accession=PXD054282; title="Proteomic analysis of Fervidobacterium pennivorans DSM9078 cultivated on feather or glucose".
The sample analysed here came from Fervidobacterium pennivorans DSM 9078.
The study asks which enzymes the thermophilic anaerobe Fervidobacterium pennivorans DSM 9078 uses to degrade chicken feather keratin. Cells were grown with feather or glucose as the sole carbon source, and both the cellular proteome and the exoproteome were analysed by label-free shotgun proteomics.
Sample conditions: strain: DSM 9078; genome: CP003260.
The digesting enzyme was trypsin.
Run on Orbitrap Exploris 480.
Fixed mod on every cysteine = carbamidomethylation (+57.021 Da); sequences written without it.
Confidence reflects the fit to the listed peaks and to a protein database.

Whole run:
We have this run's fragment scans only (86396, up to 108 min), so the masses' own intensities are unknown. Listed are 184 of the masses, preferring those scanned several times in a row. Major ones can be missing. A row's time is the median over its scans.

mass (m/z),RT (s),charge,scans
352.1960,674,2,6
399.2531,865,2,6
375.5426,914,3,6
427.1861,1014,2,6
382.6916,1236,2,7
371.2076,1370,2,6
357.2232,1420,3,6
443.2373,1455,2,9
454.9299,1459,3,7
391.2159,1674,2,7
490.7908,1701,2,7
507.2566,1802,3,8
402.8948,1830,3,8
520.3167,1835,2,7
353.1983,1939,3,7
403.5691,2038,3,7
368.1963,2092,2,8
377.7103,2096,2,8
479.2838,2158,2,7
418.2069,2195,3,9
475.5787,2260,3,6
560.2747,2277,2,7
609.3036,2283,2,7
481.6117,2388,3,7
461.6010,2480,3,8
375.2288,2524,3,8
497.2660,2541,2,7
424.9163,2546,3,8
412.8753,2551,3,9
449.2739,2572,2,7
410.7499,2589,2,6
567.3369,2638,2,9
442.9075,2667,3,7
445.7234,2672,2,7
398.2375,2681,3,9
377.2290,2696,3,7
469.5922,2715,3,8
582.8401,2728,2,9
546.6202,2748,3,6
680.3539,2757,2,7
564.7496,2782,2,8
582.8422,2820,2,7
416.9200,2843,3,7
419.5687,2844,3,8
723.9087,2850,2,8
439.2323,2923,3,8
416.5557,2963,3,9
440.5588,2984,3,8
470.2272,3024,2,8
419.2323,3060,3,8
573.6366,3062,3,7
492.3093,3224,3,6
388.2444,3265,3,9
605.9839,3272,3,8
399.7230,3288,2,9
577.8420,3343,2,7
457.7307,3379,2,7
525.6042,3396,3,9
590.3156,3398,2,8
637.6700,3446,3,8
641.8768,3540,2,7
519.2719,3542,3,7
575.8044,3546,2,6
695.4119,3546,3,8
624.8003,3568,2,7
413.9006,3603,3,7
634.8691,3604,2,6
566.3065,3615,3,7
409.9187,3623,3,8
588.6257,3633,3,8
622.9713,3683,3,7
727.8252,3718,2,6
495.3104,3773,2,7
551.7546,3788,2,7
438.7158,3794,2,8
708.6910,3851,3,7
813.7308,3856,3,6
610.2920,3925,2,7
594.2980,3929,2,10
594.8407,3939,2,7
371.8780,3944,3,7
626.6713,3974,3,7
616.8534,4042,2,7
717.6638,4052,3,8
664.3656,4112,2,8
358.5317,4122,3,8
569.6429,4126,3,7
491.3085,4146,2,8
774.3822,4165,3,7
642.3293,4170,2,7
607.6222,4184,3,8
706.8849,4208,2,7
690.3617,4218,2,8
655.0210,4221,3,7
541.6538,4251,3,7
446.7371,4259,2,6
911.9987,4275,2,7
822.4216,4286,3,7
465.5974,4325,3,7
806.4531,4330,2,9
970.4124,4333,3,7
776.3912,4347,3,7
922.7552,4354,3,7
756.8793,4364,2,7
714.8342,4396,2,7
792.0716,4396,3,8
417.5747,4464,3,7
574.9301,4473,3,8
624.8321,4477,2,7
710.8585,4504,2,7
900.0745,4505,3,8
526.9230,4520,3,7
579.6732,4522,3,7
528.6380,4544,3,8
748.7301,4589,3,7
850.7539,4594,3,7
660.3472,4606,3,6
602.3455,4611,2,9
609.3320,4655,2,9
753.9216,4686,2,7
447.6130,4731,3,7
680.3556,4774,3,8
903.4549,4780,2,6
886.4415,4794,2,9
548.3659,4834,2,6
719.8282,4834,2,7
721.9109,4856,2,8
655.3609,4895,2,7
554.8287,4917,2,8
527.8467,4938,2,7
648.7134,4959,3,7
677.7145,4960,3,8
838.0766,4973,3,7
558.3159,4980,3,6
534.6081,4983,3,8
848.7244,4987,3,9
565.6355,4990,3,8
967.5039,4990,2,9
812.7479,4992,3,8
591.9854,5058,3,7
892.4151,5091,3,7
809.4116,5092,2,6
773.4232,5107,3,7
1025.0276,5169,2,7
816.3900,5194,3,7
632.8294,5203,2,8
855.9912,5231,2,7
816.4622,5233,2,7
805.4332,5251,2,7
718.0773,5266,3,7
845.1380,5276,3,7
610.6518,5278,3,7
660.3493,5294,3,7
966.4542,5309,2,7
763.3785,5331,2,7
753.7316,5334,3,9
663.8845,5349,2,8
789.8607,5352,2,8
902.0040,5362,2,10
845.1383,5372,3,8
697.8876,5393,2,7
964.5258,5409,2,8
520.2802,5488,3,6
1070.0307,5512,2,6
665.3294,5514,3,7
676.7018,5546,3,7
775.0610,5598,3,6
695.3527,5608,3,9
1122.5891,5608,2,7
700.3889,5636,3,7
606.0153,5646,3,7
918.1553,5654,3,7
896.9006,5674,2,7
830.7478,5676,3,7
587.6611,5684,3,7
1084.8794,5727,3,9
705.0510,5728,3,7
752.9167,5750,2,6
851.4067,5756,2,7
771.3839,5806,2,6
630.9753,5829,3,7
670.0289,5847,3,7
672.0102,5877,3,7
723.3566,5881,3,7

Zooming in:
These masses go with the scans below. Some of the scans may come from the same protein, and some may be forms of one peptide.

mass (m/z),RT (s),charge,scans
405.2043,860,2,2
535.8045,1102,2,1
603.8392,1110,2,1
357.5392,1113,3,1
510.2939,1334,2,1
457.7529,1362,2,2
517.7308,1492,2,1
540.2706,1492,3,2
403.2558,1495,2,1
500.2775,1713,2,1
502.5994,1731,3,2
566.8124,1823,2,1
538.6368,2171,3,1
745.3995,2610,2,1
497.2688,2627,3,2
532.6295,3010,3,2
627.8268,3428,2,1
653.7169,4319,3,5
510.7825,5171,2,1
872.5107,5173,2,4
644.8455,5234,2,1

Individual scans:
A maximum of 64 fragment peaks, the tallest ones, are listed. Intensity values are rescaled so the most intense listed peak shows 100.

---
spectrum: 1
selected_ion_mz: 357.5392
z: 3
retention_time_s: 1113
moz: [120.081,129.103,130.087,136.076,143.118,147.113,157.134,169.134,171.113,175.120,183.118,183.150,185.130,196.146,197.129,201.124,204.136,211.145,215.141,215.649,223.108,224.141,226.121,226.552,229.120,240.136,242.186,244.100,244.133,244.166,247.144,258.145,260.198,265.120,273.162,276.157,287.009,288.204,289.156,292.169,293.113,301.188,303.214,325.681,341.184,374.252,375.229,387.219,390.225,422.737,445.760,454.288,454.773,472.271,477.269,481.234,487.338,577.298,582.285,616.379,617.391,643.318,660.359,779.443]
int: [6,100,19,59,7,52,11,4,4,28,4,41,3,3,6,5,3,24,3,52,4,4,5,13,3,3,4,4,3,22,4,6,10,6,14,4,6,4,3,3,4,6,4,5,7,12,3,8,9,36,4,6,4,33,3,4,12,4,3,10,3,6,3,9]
Sequences that fit: {"YKYELAKR": "95%"}
Assigned peaks: {"136.076": "Imm-Y", "175.120": "y1", "487.338": "y4", "374.252": "y3", "616.379": "y5", "390.225": "y6 2+", "779.443": "y6", "303.214": "y2", "445.760": "y7-NH3 2+", "292.169": "b2"}

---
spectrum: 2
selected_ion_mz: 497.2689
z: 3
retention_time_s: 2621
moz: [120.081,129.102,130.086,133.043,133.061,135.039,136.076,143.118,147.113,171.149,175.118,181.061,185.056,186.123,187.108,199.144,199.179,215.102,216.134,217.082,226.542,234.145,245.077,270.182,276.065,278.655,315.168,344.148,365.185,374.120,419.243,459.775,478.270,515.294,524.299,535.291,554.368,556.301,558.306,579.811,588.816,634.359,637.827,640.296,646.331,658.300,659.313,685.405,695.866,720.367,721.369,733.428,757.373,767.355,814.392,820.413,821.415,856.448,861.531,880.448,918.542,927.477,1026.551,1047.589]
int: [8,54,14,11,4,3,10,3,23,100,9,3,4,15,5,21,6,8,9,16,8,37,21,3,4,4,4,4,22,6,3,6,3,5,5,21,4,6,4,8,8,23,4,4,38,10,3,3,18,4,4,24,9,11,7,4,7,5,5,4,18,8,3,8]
Sequences that fit: {"VVDEEGKVVGIMSK": "99%"}
Assigned peaks: {"171.149": "a2", "129.102": "y1-H2O", "646.331": "y12 2+", "234.145": "y2", "733.428": "y7", "634.359": "y6", "147.113": "y1", "365.185": "y3", "245.077": "int(DE)", "535.291": "y5", "199.144": "b2", "918.542": "y9", "695.866": "y13 2+", "217.082": "int(DE-CO)", "186.123": "int(GK)", "130.086": "y1-NH3", "216.134": "y2-H2O", "757.373": "b7", "588.816": "y11 2+", "1047.589": "y10", "215.102": "int(VD)", "579.811": "y11-H2O 2+", "374.120": "int(DEE)", "459.775": "y9 2+", "515.294": "y10-H2O 2+", "856.448": "b8", "524.299": "y10 2+", "861.531": "y8", "187.108": "int(VD-CO)", "344.148": "int(VDE)", "315.168": "int(EGK)", "478.270": "y4", "270.182": "int(VGI)"}

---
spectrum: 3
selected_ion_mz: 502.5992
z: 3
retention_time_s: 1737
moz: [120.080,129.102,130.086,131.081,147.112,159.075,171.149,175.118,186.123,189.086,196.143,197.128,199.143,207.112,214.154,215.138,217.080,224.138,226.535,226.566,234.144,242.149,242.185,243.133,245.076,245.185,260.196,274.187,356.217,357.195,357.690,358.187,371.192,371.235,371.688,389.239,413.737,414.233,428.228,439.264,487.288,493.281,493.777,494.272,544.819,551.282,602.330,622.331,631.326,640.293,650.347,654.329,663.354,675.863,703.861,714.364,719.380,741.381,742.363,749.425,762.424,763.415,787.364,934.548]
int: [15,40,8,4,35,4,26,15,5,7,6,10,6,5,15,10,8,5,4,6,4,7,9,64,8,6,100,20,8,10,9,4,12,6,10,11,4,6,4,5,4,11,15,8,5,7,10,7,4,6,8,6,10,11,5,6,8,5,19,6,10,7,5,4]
Relative to scan 2, this peptide measures about 15.99 Da heavier. The peaks in common include that scan's b2, y1 and y2. Shifted by that mass: scan 2's y4 to 494.272, y5 to 551.282, y6 to 650.347, y7 to 749.425, y9 to 934.548.
Sequences that fit: {"VVDEEGKVVGIM(+15.99)SK": "99%"}
Assigned peaks: {"129.102": "y1-H2O", "147.112": "y1", "171.149": "a2", "494.272": "y4", "130.086": "y1-NH3", "650.347": "y6", "622.331": "y12-CH4SO 2+", "551.282": "y5", "654.329": "y12 2+", "199.143": "b2", "749.425": "y7", "439.264": "y8 2+", "703.861": "y13 2+", "487.288": "y5-CH4SO", "934.548": "y9", "234.144": "y2"}

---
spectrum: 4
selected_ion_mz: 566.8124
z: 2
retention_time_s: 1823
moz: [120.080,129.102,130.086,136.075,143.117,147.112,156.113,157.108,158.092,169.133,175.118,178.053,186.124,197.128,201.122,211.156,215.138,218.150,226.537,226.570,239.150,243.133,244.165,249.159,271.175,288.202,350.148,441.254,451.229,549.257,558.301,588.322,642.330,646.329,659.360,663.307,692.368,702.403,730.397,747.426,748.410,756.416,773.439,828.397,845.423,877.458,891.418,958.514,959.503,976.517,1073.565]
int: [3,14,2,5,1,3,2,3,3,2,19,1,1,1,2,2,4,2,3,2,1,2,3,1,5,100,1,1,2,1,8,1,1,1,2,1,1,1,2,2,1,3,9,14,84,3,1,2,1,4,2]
Sequences that fit: unknown

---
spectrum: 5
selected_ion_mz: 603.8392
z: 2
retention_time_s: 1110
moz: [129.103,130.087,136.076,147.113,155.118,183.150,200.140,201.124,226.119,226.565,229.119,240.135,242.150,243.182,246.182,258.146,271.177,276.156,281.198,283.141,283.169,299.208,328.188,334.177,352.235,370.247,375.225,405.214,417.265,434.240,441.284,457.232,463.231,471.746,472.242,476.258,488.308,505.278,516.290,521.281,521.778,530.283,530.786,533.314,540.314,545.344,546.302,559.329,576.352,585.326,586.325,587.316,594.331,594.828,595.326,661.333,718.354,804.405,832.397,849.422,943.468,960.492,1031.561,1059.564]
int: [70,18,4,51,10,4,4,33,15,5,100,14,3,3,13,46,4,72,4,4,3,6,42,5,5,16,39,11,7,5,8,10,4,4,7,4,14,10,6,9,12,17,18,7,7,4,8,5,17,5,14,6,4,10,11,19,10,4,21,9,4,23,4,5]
Sequences that fit: {"RFLEDGNKVK as its M+1 isotope": "99%"}
Assigned peaks: {"129.103": "y1-H2O", "147.113": "y1", "960.492": "b8", "832.397": "b7", "661.333": "b5", "130.087": "y1-NH3", "530.786": "b9 2+ iso1", "530.283": "b9 2+", "246.182": "y2", "521.778": "b9-H2O 2+ iso1", "595.326": "p-NH3 2+ iso1", "718.354": "b6", "594.828": "p-NH3 2+", "521.281": "b9-H2O 2+", "546.302": "b4", "417.265": "b3", "1059.564": "b9", "545.344": "y5", "471.746": "b8-H2O 2+", "1031.561": "y9-H2O", "804.405": "a7", "943.468": "b8-NH3", "594.331": "p-H2O 2+"}

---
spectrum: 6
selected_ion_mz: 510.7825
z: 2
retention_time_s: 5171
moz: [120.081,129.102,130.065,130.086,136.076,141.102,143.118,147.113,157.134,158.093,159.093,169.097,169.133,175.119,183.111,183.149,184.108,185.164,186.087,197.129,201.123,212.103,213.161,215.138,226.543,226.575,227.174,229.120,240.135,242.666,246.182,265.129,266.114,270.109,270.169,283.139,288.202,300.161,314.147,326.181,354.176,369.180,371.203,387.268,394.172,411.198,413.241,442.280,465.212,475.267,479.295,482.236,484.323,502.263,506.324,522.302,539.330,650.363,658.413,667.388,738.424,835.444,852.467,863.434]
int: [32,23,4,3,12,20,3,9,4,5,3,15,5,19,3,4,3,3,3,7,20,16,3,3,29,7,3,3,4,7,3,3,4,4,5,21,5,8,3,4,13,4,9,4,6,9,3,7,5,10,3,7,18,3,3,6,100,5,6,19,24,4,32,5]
Sequences that fit: {"APNAQPPVAR": "99%"}
Assigned peaks: {"539.330": "y5", "852.467": "y8", "738.424": "y7", "283.139": "b3", "141.102": "a2", "175.119": "y1", "667.388": "y6", "212.103": "int(PN)", "169.097": "b2", "354.176": "b4", "475.267": "y9 2+", "411.198": "int(PNAQ)", "442.280": "y4", "482.236": "b5", "197.129": "int(PV)", "522.302": "y5-NH3", "158.093": "y1-NH3", "169.133": "int(PV-CO)", "650.363": "y6-NH3", "270.169": "y5 2+", "465.212": "b5-NH3", "326.181": "a4", "266.114": "b3-NH3", "835.444": "y8-NH3", "184.108": "int(PN-CO)", "186.087": "int(NA)", "265.129": "b3-H2O", "314.147": "int(NAQ)"}

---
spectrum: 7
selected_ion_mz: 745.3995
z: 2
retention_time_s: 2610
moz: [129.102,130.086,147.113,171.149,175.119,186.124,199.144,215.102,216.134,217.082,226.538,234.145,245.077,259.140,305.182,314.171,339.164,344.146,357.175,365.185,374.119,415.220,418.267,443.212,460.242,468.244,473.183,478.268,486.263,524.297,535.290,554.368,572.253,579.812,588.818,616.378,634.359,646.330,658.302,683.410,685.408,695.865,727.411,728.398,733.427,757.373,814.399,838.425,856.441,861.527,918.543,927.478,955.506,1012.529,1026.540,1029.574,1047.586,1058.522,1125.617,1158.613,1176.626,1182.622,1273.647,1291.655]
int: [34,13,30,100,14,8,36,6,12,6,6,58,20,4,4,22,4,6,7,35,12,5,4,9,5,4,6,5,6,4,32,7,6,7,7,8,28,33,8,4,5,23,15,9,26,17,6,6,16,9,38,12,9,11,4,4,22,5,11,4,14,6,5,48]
Same neutral mass as scan 2, at another charge and at about the same time. The peaks in common include that scan's y7, y8, y9, y10, y10 2+, y11 2+, y12 2+ and y13 2+.
Sequences that fit: {"VVDEEGKVVGIMSK": "99%"}
Assigned peaks: {"171.149": "a2", "234.145": "y2", "1291.655": "y12", "918.543": "y9", "199.144": "b2", "365.185": "y3", "129.102": "y1-H2O", "646.330": "y12 2+", "535.290": "y5", "147.113": "y1", "634.359": "y6", "733.427": "y7", "695.865": "y13 2+", "314.171": "b3", "1047.586": "y10", "245.077": "int(DE)", "757.373": "b7", "856.441": "b8", "1176.626": "y11", "130.086": "y1-NH3", "216.134": "y2-H2O", "374.119": "int(DEE)", "1125.617": "b11", "1012.529": "b10", "861.527": "y8", "955.506": "b9", "443.212": "b4", "186.124": "int(GK)", "588.818": "y11 2+", "579.812": "y11-H2O 2+", "838.425": "b8-H2O", "344.146": "int(VDE)", "572.253": "b5", "217.082": "int(DE-CO)", "215.102": "int(VD)", "1273.647": "y12-H2O", "415.220": "a4", "478.268": "y4", "1158.613": "y11-H2O", "1029.574": "y10-H2O", "524.297": "y10 2+"}

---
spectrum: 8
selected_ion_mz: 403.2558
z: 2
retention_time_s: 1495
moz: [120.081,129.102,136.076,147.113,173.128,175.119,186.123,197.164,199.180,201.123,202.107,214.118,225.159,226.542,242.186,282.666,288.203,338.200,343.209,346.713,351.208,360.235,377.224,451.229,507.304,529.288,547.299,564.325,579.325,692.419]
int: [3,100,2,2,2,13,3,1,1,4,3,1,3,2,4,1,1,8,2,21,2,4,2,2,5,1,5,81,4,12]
Sequences that fit: {"IIGHPIR": "65%"}
Assigned peaks: {"346.713": "y6 2+", "175.119": "y1", "692.419": "y6", "338.200": "y6-NH3 2+", "288.203": "y2", "199.180": "a2"}

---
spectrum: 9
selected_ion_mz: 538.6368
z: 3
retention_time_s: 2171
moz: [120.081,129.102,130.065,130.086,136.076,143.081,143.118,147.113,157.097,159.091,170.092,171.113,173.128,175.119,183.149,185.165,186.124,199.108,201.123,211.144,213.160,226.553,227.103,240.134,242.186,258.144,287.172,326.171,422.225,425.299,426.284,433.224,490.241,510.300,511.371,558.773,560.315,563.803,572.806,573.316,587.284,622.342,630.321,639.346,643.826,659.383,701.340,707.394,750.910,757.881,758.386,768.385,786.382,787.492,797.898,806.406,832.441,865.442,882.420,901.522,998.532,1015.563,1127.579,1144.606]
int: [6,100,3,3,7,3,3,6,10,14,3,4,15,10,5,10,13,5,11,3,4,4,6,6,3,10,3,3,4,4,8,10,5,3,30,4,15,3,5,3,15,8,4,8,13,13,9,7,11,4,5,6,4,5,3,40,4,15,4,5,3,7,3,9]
Sequences that fit: {"LSGLVENNKVGNTIR": "99%"}
Assigned peaks: {"173.128": "a2", "560.315": "y5", "659.383": "y6", "186.124": "y3-H2O 2+", "201.123": "b2", "750.910": "y14 2+", "175.119": "y1", "258.144": "b3", "1144.606": "y10", "622.342": "y11 2+", "707.394": "y13 2+", "1015.563": "y9", "240.134": "b3-H2O", "572.806": "y10 2+", "901.522": "y8", "1127.579": "y10-NH3", "563.803": "y10-H2O 2+", "998.532": "y9-NH3"}

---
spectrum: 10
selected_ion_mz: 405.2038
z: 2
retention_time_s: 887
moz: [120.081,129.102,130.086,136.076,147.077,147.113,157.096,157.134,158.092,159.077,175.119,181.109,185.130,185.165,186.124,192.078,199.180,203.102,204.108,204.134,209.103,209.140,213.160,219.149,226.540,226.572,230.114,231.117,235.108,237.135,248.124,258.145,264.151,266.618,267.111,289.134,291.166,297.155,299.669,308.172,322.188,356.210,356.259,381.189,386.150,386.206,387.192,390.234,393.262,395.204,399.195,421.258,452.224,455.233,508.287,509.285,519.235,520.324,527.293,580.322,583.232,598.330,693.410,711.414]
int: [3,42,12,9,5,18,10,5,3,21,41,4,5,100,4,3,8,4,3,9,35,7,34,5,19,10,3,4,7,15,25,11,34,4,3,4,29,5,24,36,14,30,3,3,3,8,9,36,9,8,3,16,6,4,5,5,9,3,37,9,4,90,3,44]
Sequences that fit: none found
Seems to contain ions of: VLAHVSGK (2+, m/z 405.75): y1 147.113, y2 204.134, b2 213.160, y3 291.166, y4 390.234, b4 421.258, b5 520.324, y5 527.293, y6 598.330, y7 711.414

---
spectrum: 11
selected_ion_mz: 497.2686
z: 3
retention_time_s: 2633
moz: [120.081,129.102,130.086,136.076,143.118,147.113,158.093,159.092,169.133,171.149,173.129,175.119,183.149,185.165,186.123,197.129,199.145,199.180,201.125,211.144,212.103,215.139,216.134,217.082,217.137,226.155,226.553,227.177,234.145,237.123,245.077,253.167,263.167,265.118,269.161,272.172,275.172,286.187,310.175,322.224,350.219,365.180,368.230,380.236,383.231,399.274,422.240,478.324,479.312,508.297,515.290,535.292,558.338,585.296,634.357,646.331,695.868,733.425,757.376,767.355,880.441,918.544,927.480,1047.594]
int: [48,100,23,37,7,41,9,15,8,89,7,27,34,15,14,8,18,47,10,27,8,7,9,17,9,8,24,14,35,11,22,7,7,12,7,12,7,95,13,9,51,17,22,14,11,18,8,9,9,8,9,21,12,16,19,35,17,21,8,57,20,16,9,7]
Same neutral mass as scan 7, in a different charge state and at about the same time. Shared peaks include that scan's y3, y5, y6, y7, y9, y10, y12 2+ and y13 2+.
Sequences that fit: {"VVDEEGKVVGIMSK": "99%"}
Assigned peaks: {"129.102": "y1-H2O", "171.149": "a2", "147.113": "y1", "234.145": "y2", "646.331": "y12 2+", "130.086": "y1-NH3", "733.425": "y7", "535.292": "y5", "634.357": "y6", "199.145": "b2", "365.180": "y3", "695.868": "y13 2+", "918.544": "y9", "216.134": "y2-H2O", "515.290": "y10-H2O 2+", "757.376": "b7", "1047.594": "y10"}

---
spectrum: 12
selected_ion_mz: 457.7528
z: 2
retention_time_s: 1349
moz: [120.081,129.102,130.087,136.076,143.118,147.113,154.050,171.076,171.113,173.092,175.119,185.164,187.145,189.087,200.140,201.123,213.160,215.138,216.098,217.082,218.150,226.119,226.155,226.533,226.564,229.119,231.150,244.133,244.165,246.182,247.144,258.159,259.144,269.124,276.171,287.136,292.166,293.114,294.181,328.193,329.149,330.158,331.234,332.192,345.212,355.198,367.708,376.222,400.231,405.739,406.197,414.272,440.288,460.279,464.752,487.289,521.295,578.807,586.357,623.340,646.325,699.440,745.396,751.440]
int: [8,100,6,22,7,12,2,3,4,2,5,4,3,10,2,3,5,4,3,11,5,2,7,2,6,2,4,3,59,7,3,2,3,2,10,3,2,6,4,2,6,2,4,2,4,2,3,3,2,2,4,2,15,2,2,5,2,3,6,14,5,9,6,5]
Compared with scan 1, the neutral mass is about 156.10 Da lighter. The peaks in common include scan 1's b2. Moved by the same mass: that scan's y2 to 147.113 (y1 here), y3 to 218.150 (y2 here), y4 to 331.234 (y3 here), y5 to 460.279 (y4 here), y6 to 623.340 (y5 here).
Sequences that fit: {"YKYELAK": "99%"}
Assigned peaks: {"129.102": "y1-H2O", "136.076": "Imm-Y", "623.340": "y5", "147.113": "y1", "130.087": "y1-NH3", "751.440": "y6", "218.150": "y2", "331.234": "y3", "376.222": "y6 2+", "367.708": "y6-NH3 2+", "201.123": "y2-NH3", "292.166": "b2", "200.140": "y2-H2O", "460.279": "y4"}

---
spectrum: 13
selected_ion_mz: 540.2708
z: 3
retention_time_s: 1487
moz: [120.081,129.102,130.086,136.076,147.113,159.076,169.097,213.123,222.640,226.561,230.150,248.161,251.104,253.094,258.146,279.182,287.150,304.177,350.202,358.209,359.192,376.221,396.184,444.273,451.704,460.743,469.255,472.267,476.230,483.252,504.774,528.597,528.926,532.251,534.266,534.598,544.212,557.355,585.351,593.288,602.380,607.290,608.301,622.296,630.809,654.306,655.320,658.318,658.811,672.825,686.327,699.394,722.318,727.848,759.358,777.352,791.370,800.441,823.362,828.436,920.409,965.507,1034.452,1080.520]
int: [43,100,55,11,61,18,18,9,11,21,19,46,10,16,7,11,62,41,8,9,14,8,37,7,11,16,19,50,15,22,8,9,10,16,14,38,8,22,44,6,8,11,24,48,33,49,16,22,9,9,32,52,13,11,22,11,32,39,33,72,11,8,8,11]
Sequences that fit: {"FRPAINEHDYQTK": "99%"}
Assigned peaks: {"129.102": "y1-H2O", "828.436": "b7", "287.150": "b2-NH3", "147.113": "y1", "130.086": "y1-NH3", "699.394": "b6", "472.267": "b4", "654.306": "y5", "622.296": "b10 2+", "248.161": "y2", "585.351": "b5", "120.081": "Imm-F", "304.177": "b2", "800.441": "a7", "534.598": "p-NH3 3+", "396.184": "y6 2+", "686.327": "b11 2+", "791.370": "y6", "557.355": "a5", "483.252": "b8 2+", "658.318": "y11 2+", "230.150": "y2-H2O", "169.097": "int(PA)", "253.094": "int(HD)", "532.251": "b9-NH3 2+", "534.266": "p-H2O 3+", "359.192": "y3-NH3", "136.076": "Imm-Y", "451.704": "y7-H2O 2+", "920.409": "y7", "1080.520": "b9", "727.848": "b12-H2O 2+", "358.209": "y3-H2O", "544.212": "int(HDYQ)", "1034.452": "y8", "350.202": "b6 2+", "376.221": "y3", "444.273": "a4"}

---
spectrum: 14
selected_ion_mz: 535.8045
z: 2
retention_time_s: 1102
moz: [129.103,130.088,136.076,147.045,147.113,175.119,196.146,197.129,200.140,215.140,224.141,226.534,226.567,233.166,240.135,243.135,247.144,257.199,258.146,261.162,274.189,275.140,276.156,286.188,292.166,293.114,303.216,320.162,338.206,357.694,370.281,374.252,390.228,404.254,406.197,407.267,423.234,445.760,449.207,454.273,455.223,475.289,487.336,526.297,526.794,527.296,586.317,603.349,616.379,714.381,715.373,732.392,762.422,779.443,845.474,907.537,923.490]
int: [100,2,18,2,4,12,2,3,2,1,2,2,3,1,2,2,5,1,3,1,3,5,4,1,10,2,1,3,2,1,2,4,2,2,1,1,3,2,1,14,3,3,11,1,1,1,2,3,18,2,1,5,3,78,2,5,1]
The same neutral mass as scan 1, at another charge and at about the same time. The peaks in common include that scan's b2, y1, y2, y3, y4, y5, y6 and y6 2+.
Sequences that fit: {"YKYELAKR": "99%"}
Assigned peaks: {"779.443": "y6", "136.076": "Imm-Y", "616.379": "y5", "454.273": "y7 2+", "175.119": "y1", "487.336": "y4", "292.166": "b2", "275.140": "b2-NH3", "907.537": "y7", "374.252": "y3", "762.422": "y6-NH3", "445.760": "y7-NH3 2+", "200.140": "int(AK)", "243.135": "int(EL)", "390.228": "y6 2+", "293.114": "int(YE)", "527.296": "p-NH3 2+", "303.216": "y2", "286.188": "y2-NH3", "526.794": "p-H2O 2+", "406.197": "int(YEL)", "215.140": "int(EL-CO)"}

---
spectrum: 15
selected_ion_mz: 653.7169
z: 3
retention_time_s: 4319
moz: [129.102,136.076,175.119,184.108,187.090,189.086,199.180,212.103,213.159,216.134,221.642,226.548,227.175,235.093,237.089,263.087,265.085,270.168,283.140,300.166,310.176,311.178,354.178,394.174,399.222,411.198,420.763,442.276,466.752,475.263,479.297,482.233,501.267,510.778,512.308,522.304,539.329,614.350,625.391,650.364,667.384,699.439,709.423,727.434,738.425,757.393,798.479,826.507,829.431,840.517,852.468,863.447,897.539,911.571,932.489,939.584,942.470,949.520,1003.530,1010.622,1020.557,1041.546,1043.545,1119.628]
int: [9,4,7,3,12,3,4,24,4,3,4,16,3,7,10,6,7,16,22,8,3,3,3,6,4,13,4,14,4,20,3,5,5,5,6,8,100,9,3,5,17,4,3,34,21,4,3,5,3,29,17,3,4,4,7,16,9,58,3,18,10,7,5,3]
Against scan 6, this peptide measures about 938.58 Da heavier. The peaks in common include scan 6's y1, y4, y5, y5 2+, y6, y7, y8 and y9 2+.
Sequences that fit: {"SKGLDLILVAPNAQPPVAR": "99%"}
Assigned peaks: {"539.329": "y5", "949.520": "y9", "727.434": "b7", "840.517": "b8", "212.103": "int(PN)", "283.140": "int(APN)", "738.425": "y7", "475.263": "y9 2+", "1010.622": "b10", "852.468": "y8", "667.384": "y6", "270.168": "y5 2+", "939.584": "b9", "442.276": "y4", "411.198": "int(PNAQ)", "1020.557": "y10", "614.350": "b6", "522.304": "y5-NH3", "932.489": "y9-NH3", "175.119": "y1", "510.778": "y10 2+", "501.267": "b5", "650.364": "y6-NH3", "399.222": "int(GLDL)", "420.763": "b8 2+", "699.439": "a7", "221.642": "y4 2+", "466.752": "y9-NH3 2+", "213.159": "int(LV)", "199.180": "int(LI-CO)", "184.108": "int(PN-CO)", "354.178": "int(APNA)", "216.134": "b2", "227.175": "int(LI)", "709.423": "b7-H2O", "1119.628": "y11", "1003.530": "y10-NH3"}

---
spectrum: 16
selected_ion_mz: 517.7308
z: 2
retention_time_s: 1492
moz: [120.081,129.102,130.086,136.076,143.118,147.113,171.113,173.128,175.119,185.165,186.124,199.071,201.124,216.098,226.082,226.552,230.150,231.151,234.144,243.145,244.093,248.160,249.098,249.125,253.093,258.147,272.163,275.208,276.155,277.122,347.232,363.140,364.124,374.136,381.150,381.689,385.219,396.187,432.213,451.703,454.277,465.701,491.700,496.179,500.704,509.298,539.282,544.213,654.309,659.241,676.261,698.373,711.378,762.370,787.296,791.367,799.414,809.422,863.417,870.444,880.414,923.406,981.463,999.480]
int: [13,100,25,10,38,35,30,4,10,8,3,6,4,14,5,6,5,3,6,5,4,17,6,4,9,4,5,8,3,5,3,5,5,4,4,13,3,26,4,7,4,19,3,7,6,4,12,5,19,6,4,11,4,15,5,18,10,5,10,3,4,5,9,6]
Compared with scan 13, this peptide measures about 584.34 Da lighter. Recurring here: that scan's y1, y2, y5, y6 and y6 2+. Shifted by that mass: that scan's b7 to 244.093 (b2 here), b9 to 496.179 (b4 here).
Sequences that fit: {"NEHDYQTK": "99%"}
Assigned peaks: {"129.102": "y1-H2O", "147.113": "y1", "396.187": "y6 2+", "130.086": "y1-NH3", "654.309": "y5", "791.367": "y6", "248.160": "y2", "216.098": "a2", "539.282": "y4", "136.076": "Imm-Y", "496.179": "b4", "451.703": "y7-H2O 2+", "659.241": "b5", "544.213": "int(HDYQ)", "226.082": "b2-H2O", "230.150": "y2-H2O", "363.140": "b3-H2O", "787.296": "b6", "364.124": "b3-NH3", "381.150": "b3", "244.093": "b2"}

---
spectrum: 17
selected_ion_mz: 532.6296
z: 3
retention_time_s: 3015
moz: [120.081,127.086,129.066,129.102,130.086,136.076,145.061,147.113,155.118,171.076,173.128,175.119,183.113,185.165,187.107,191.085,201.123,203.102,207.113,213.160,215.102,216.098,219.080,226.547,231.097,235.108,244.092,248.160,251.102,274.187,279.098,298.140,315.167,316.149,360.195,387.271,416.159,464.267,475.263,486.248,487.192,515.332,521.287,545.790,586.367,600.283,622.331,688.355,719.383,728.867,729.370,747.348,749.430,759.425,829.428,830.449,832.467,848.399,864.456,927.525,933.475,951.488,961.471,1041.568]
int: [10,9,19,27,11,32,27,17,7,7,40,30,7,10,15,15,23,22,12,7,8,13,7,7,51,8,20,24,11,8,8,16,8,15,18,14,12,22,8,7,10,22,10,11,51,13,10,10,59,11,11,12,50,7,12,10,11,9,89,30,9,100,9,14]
Sequences that fit: none found
Seems to contain ions of: LSDYAQLVR (2+, m/z 532.79): y1 175.119, b2 201.123, y2 274.187, b3 316.149, y3 387.271, y4 515.332, y5 586.367, y6 749.430, y7 864.456, y8 951.488

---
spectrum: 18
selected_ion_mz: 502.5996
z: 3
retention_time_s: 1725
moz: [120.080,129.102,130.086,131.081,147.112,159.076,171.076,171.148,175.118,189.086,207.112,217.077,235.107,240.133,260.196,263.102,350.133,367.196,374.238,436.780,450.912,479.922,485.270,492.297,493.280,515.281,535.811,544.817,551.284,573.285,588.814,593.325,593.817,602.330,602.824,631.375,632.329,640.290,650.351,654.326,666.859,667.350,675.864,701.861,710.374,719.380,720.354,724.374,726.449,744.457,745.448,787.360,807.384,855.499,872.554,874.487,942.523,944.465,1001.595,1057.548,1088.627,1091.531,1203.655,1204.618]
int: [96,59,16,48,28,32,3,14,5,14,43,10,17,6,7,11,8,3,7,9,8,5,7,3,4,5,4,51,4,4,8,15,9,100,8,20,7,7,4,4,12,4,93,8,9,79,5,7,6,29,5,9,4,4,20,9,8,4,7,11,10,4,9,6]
The same precursor as scan 3 and at about the same time. Shared peaks include that scan's y1, y5, y6 and y12 2+.
Sequences that fit: {"VVDEEGKVVGIM(+15.99)SK": "90%"}
Assigned peaks: {"129.102": "y1-H2O", "147.112": "y1", "130.086": "y1-NH3", "171.148": "a2", "654.326": "y12 2+", "650.351": "y6", "551.284": "y5"}

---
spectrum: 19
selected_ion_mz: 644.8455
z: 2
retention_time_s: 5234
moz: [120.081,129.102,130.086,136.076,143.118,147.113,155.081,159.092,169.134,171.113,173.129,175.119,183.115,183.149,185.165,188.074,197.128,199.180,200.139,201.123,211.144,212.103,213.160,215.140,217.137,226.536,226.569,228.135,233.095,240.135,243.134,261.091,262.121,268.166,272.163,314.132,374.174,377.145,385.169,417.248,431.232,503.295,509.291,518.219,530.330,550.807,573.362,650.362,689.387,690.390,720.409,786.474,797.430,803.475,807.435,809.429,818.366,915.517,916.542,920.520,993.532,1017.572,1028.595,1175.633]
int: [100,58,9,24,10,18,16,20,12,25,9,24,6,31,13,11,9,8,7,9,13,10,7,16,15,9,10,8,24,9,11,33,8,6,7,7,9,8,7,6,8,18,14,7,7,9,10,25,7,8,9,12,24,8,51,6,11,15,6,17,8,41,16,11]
Sequences that fit: {"MELENVAELLK": "90%"}
Assigned peaks: {"129.102": "y1-H2O", "261.091": "b2", "233.095": "a2", "147.113": "y1", "1028.595": "y9", "915.517": "y8", "786.474": "y7", "573.362": "y5", "130.086": "y1-NH3", "374.174": "b3"}

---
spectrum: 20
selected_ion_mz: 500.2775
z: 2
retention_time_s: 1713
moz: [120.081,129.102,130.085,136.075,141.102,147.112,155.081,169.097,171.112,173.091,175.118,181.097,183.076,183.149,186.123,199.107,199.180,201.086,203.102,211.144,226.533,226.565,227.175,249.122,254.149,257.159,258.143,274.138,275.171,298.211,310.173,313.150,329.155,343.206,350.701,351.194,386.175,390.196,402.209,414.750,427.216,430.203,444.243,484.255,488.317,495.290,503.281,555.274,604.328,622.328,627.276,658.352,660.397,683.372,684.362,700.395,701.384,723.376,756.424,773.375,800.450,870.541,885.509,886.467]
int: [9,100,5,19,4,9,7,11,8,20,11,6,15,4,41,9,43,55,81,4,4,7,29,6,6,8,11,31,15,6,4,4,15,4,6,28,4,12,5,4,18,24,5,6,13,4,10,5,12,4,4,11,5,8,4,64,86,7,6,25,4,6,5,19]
Sequences that fit: {"ILDYGKYK": "99%"}
Assigned peaks: {"129.102": "y1-H2O", "199.180": "a2", "227.175": "b2", "773.375": "y6", "136.075": "Imm-Y", "886.467": "y7", "427.216": "b7 2+", "658.352": "y5", "147.112": "y1", "130.085": "y1-NH3", "495.290": "y4", "310.173": "y2"}

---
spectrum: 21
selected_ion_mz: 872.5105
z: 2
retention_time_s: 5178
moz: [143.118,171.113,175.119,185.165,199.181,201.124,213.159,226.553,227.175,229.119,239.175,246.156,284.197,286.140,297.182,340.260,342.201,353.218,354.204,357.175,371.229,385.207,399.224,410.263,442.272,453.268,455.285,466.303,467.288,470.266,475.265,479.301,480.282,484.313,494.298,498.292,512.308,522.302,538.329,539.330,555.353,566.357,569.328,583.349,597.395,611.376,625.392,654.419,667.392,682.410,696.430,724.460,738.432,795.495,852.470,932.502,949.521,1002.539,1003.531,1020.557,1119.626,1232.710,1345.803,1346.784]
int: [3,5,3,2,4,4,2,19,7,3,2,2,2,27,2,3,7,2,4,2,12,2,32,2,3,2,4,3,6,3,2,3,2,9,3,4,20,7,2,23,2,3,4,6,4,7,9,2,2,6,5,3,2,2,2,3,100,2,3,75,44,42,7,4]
Against scan 15, this peptide measures about 215.12 Da lighter. Shared peaks include that scan's y5, y6, y7, y8, y9, y9 2+, y10 and y11. Moved by the same mass: that scan's b5 to 286.140 (b3 here), b6 to 399.224 (b4 here), b7 to 512.308 (b5 here), b8 to 625.392 (b6 here), b9 to 724.460 (b7 here).
Sequences that fit: {"GLDLILVAPNAQPPVAR": "99%"}
Assigned peaks: {"949.521": "y9", "1020.557": "y10", "1119.626": "y11", "1232.710": "y12", "399.224": "b4", "286.140": "b3", "539.330": "y5", "512.308": "b5", "371.229": "a4", "625.392": "b6", "484.313": "a5", "342.201": "int(LDL)", "1345.803": "y13", "522.302": "y5-NH3", "227.175": "int(LI)", "171.113": "b2", "199.181": "int(LI-CO)", "201.124": "int(LD-CO)", "597.395": "a6", "455.285": "int(LDLI)", "932.502": "y9-NH3", "1003.531": "y10-NH3", "175.119": "y1", "724.460": "b7", "229.119": "int(LD)", "143.118": "a2", "340.260": "int(LIL)", "494.298": "b5-H2O", "284.197": "int(LVA)", "246.156": "y2", "475.265": "y9 2+", "795.495": "b8", "185.165": "int(LV-CO)", "738.432": "y7", "852.470": "y8", "213.159": "int(LV)", "667.392": "y6"}

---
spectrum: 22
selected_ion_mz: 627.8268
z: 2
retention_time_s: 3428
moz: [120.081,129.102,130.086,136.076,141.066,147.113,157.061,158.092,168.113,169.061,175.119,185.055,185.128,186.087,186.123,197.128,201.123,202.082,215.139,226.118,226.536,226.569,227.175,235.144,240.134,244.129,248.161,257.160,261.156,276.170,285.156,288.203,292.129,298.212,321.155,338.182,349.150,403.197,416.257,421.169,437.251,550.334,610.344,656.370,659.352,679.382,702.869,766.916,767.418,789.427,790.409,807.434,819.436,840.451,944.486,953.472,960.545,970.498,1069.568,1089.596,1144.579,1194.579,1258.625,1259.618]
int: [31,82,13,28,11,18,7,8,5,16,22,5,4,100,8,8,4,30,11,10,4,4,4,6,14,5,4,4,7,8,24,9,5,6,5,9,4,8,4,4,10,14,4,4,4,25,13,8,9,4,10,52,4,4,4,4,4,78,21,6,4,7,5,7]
Sequences that fit: not identified

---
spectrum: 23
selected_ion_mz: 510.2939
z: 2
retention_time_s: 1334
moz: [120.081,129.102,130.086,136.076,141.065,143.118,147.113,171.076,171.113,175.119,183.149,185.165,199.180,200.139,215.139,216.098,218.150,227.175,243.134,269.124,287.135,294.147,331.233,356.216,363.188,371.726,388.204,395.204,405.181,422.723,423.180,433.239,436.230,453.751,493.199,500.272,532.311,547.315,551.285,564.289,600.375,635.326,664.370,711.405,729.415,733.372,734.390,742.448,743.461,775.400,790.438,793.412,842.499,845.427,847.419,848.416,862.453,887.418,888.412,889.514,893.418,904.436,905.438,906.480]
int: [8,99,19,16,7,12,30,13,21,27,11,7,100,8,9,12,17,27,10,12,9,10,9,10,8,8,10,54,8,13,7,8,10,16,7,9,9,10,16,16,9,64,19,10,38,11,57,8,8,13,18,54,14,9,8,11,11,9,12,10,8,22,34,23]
Sequences that fit: {"IIEIKEM(+15.99)K": "95%"}
Assigned peaks: {"199.180": "a2", "129.102": "y1-H2O", "793.412": "y6", "729.415": "y6-CH4SO", "147.113": "y1", "227.175": "b2", "130.086": "y1-NH3", "664.370": "y5", "551.285": "y4", "453.751": "y7 2+", "842.499": "y7-CH4SO", "775.400": "y6-H2O", "294.147": "y2", "356.216": "b3", "388.204": "y6-H2O 2+", "600.375": "y5-CH4SO", "500.272": "int(EIKE)", "405.181": "y3-H2O"}
Likely interfering peptide: ASQVAQNFR (2+, m/z 510.76): y1 175.119, b3 287.135, y3 436.230, y4 564.289, y5 635.326, y6 734.390, y7 862.453

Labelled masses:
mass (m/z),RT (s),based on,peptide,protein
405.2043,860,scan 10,not assigned,-
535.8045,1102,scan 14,YKYELAKR,infC
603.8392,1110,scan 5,RFLEDGNKVK as its M+1 isotope,infC
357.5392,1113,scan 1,YKYELAKR,infC
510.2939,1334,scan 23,IIEIKEM(+15.99)K,infC
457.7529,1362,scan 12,YKYELAK,infC
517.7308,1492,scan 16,NEHDYQTK,infC
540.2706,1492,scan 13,FRPAINEHDYQTK,infC
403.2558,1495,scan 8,IIGHPIR (uncertain),"ArsR family transcriptional regulator (A0A832IL17), if the peptide is right"
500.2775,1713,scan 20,ILDYGKYK,infC
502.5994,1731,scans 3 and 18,VVDEEGKVVGIM(+15.99)SK,a variant or close relative of infC
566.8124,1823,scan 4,not assigned,-
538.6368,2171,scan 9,LSGLVENNKVGNTIR,ArsR family transcriptional regulator (A0A832IL17)
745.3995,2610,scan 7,VVDEEGKVVGIMSK,a variant or close relative of infC
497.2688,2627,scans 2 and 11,VVDEEGKVVGIMSK,a variant or close relative of infC
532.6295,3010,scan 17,not assigned,-
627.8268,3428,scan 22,not assigned,-
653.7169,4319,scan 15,SKGLDLILVAPNAQPPVAR,infC
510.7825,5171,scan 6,APNAQPPVAR,infC
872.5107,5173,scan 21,GLDLILVAPNAQPPVAR,infC
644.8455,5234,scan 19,MELENVAELLK,ArsR family transcriptional regulator (A0A832IL17)

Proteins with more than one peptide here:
- Scans 1, 2, 3, 5, 6, 7, 11, 12, 13, 14, 15, 16, 18, 20, 21 and 23: 11 peptides of Translation initiation factor IF-3 (infC, H9UA51) or of its close relatives.
- Scans 9 and 19: 2 peptides of ArsR family transcriptional regulator (ENL60_00165, A0A832IL17). These scans cover residues 1-11 and 56-70 of its 99 residues. Scan 8 may belong here too.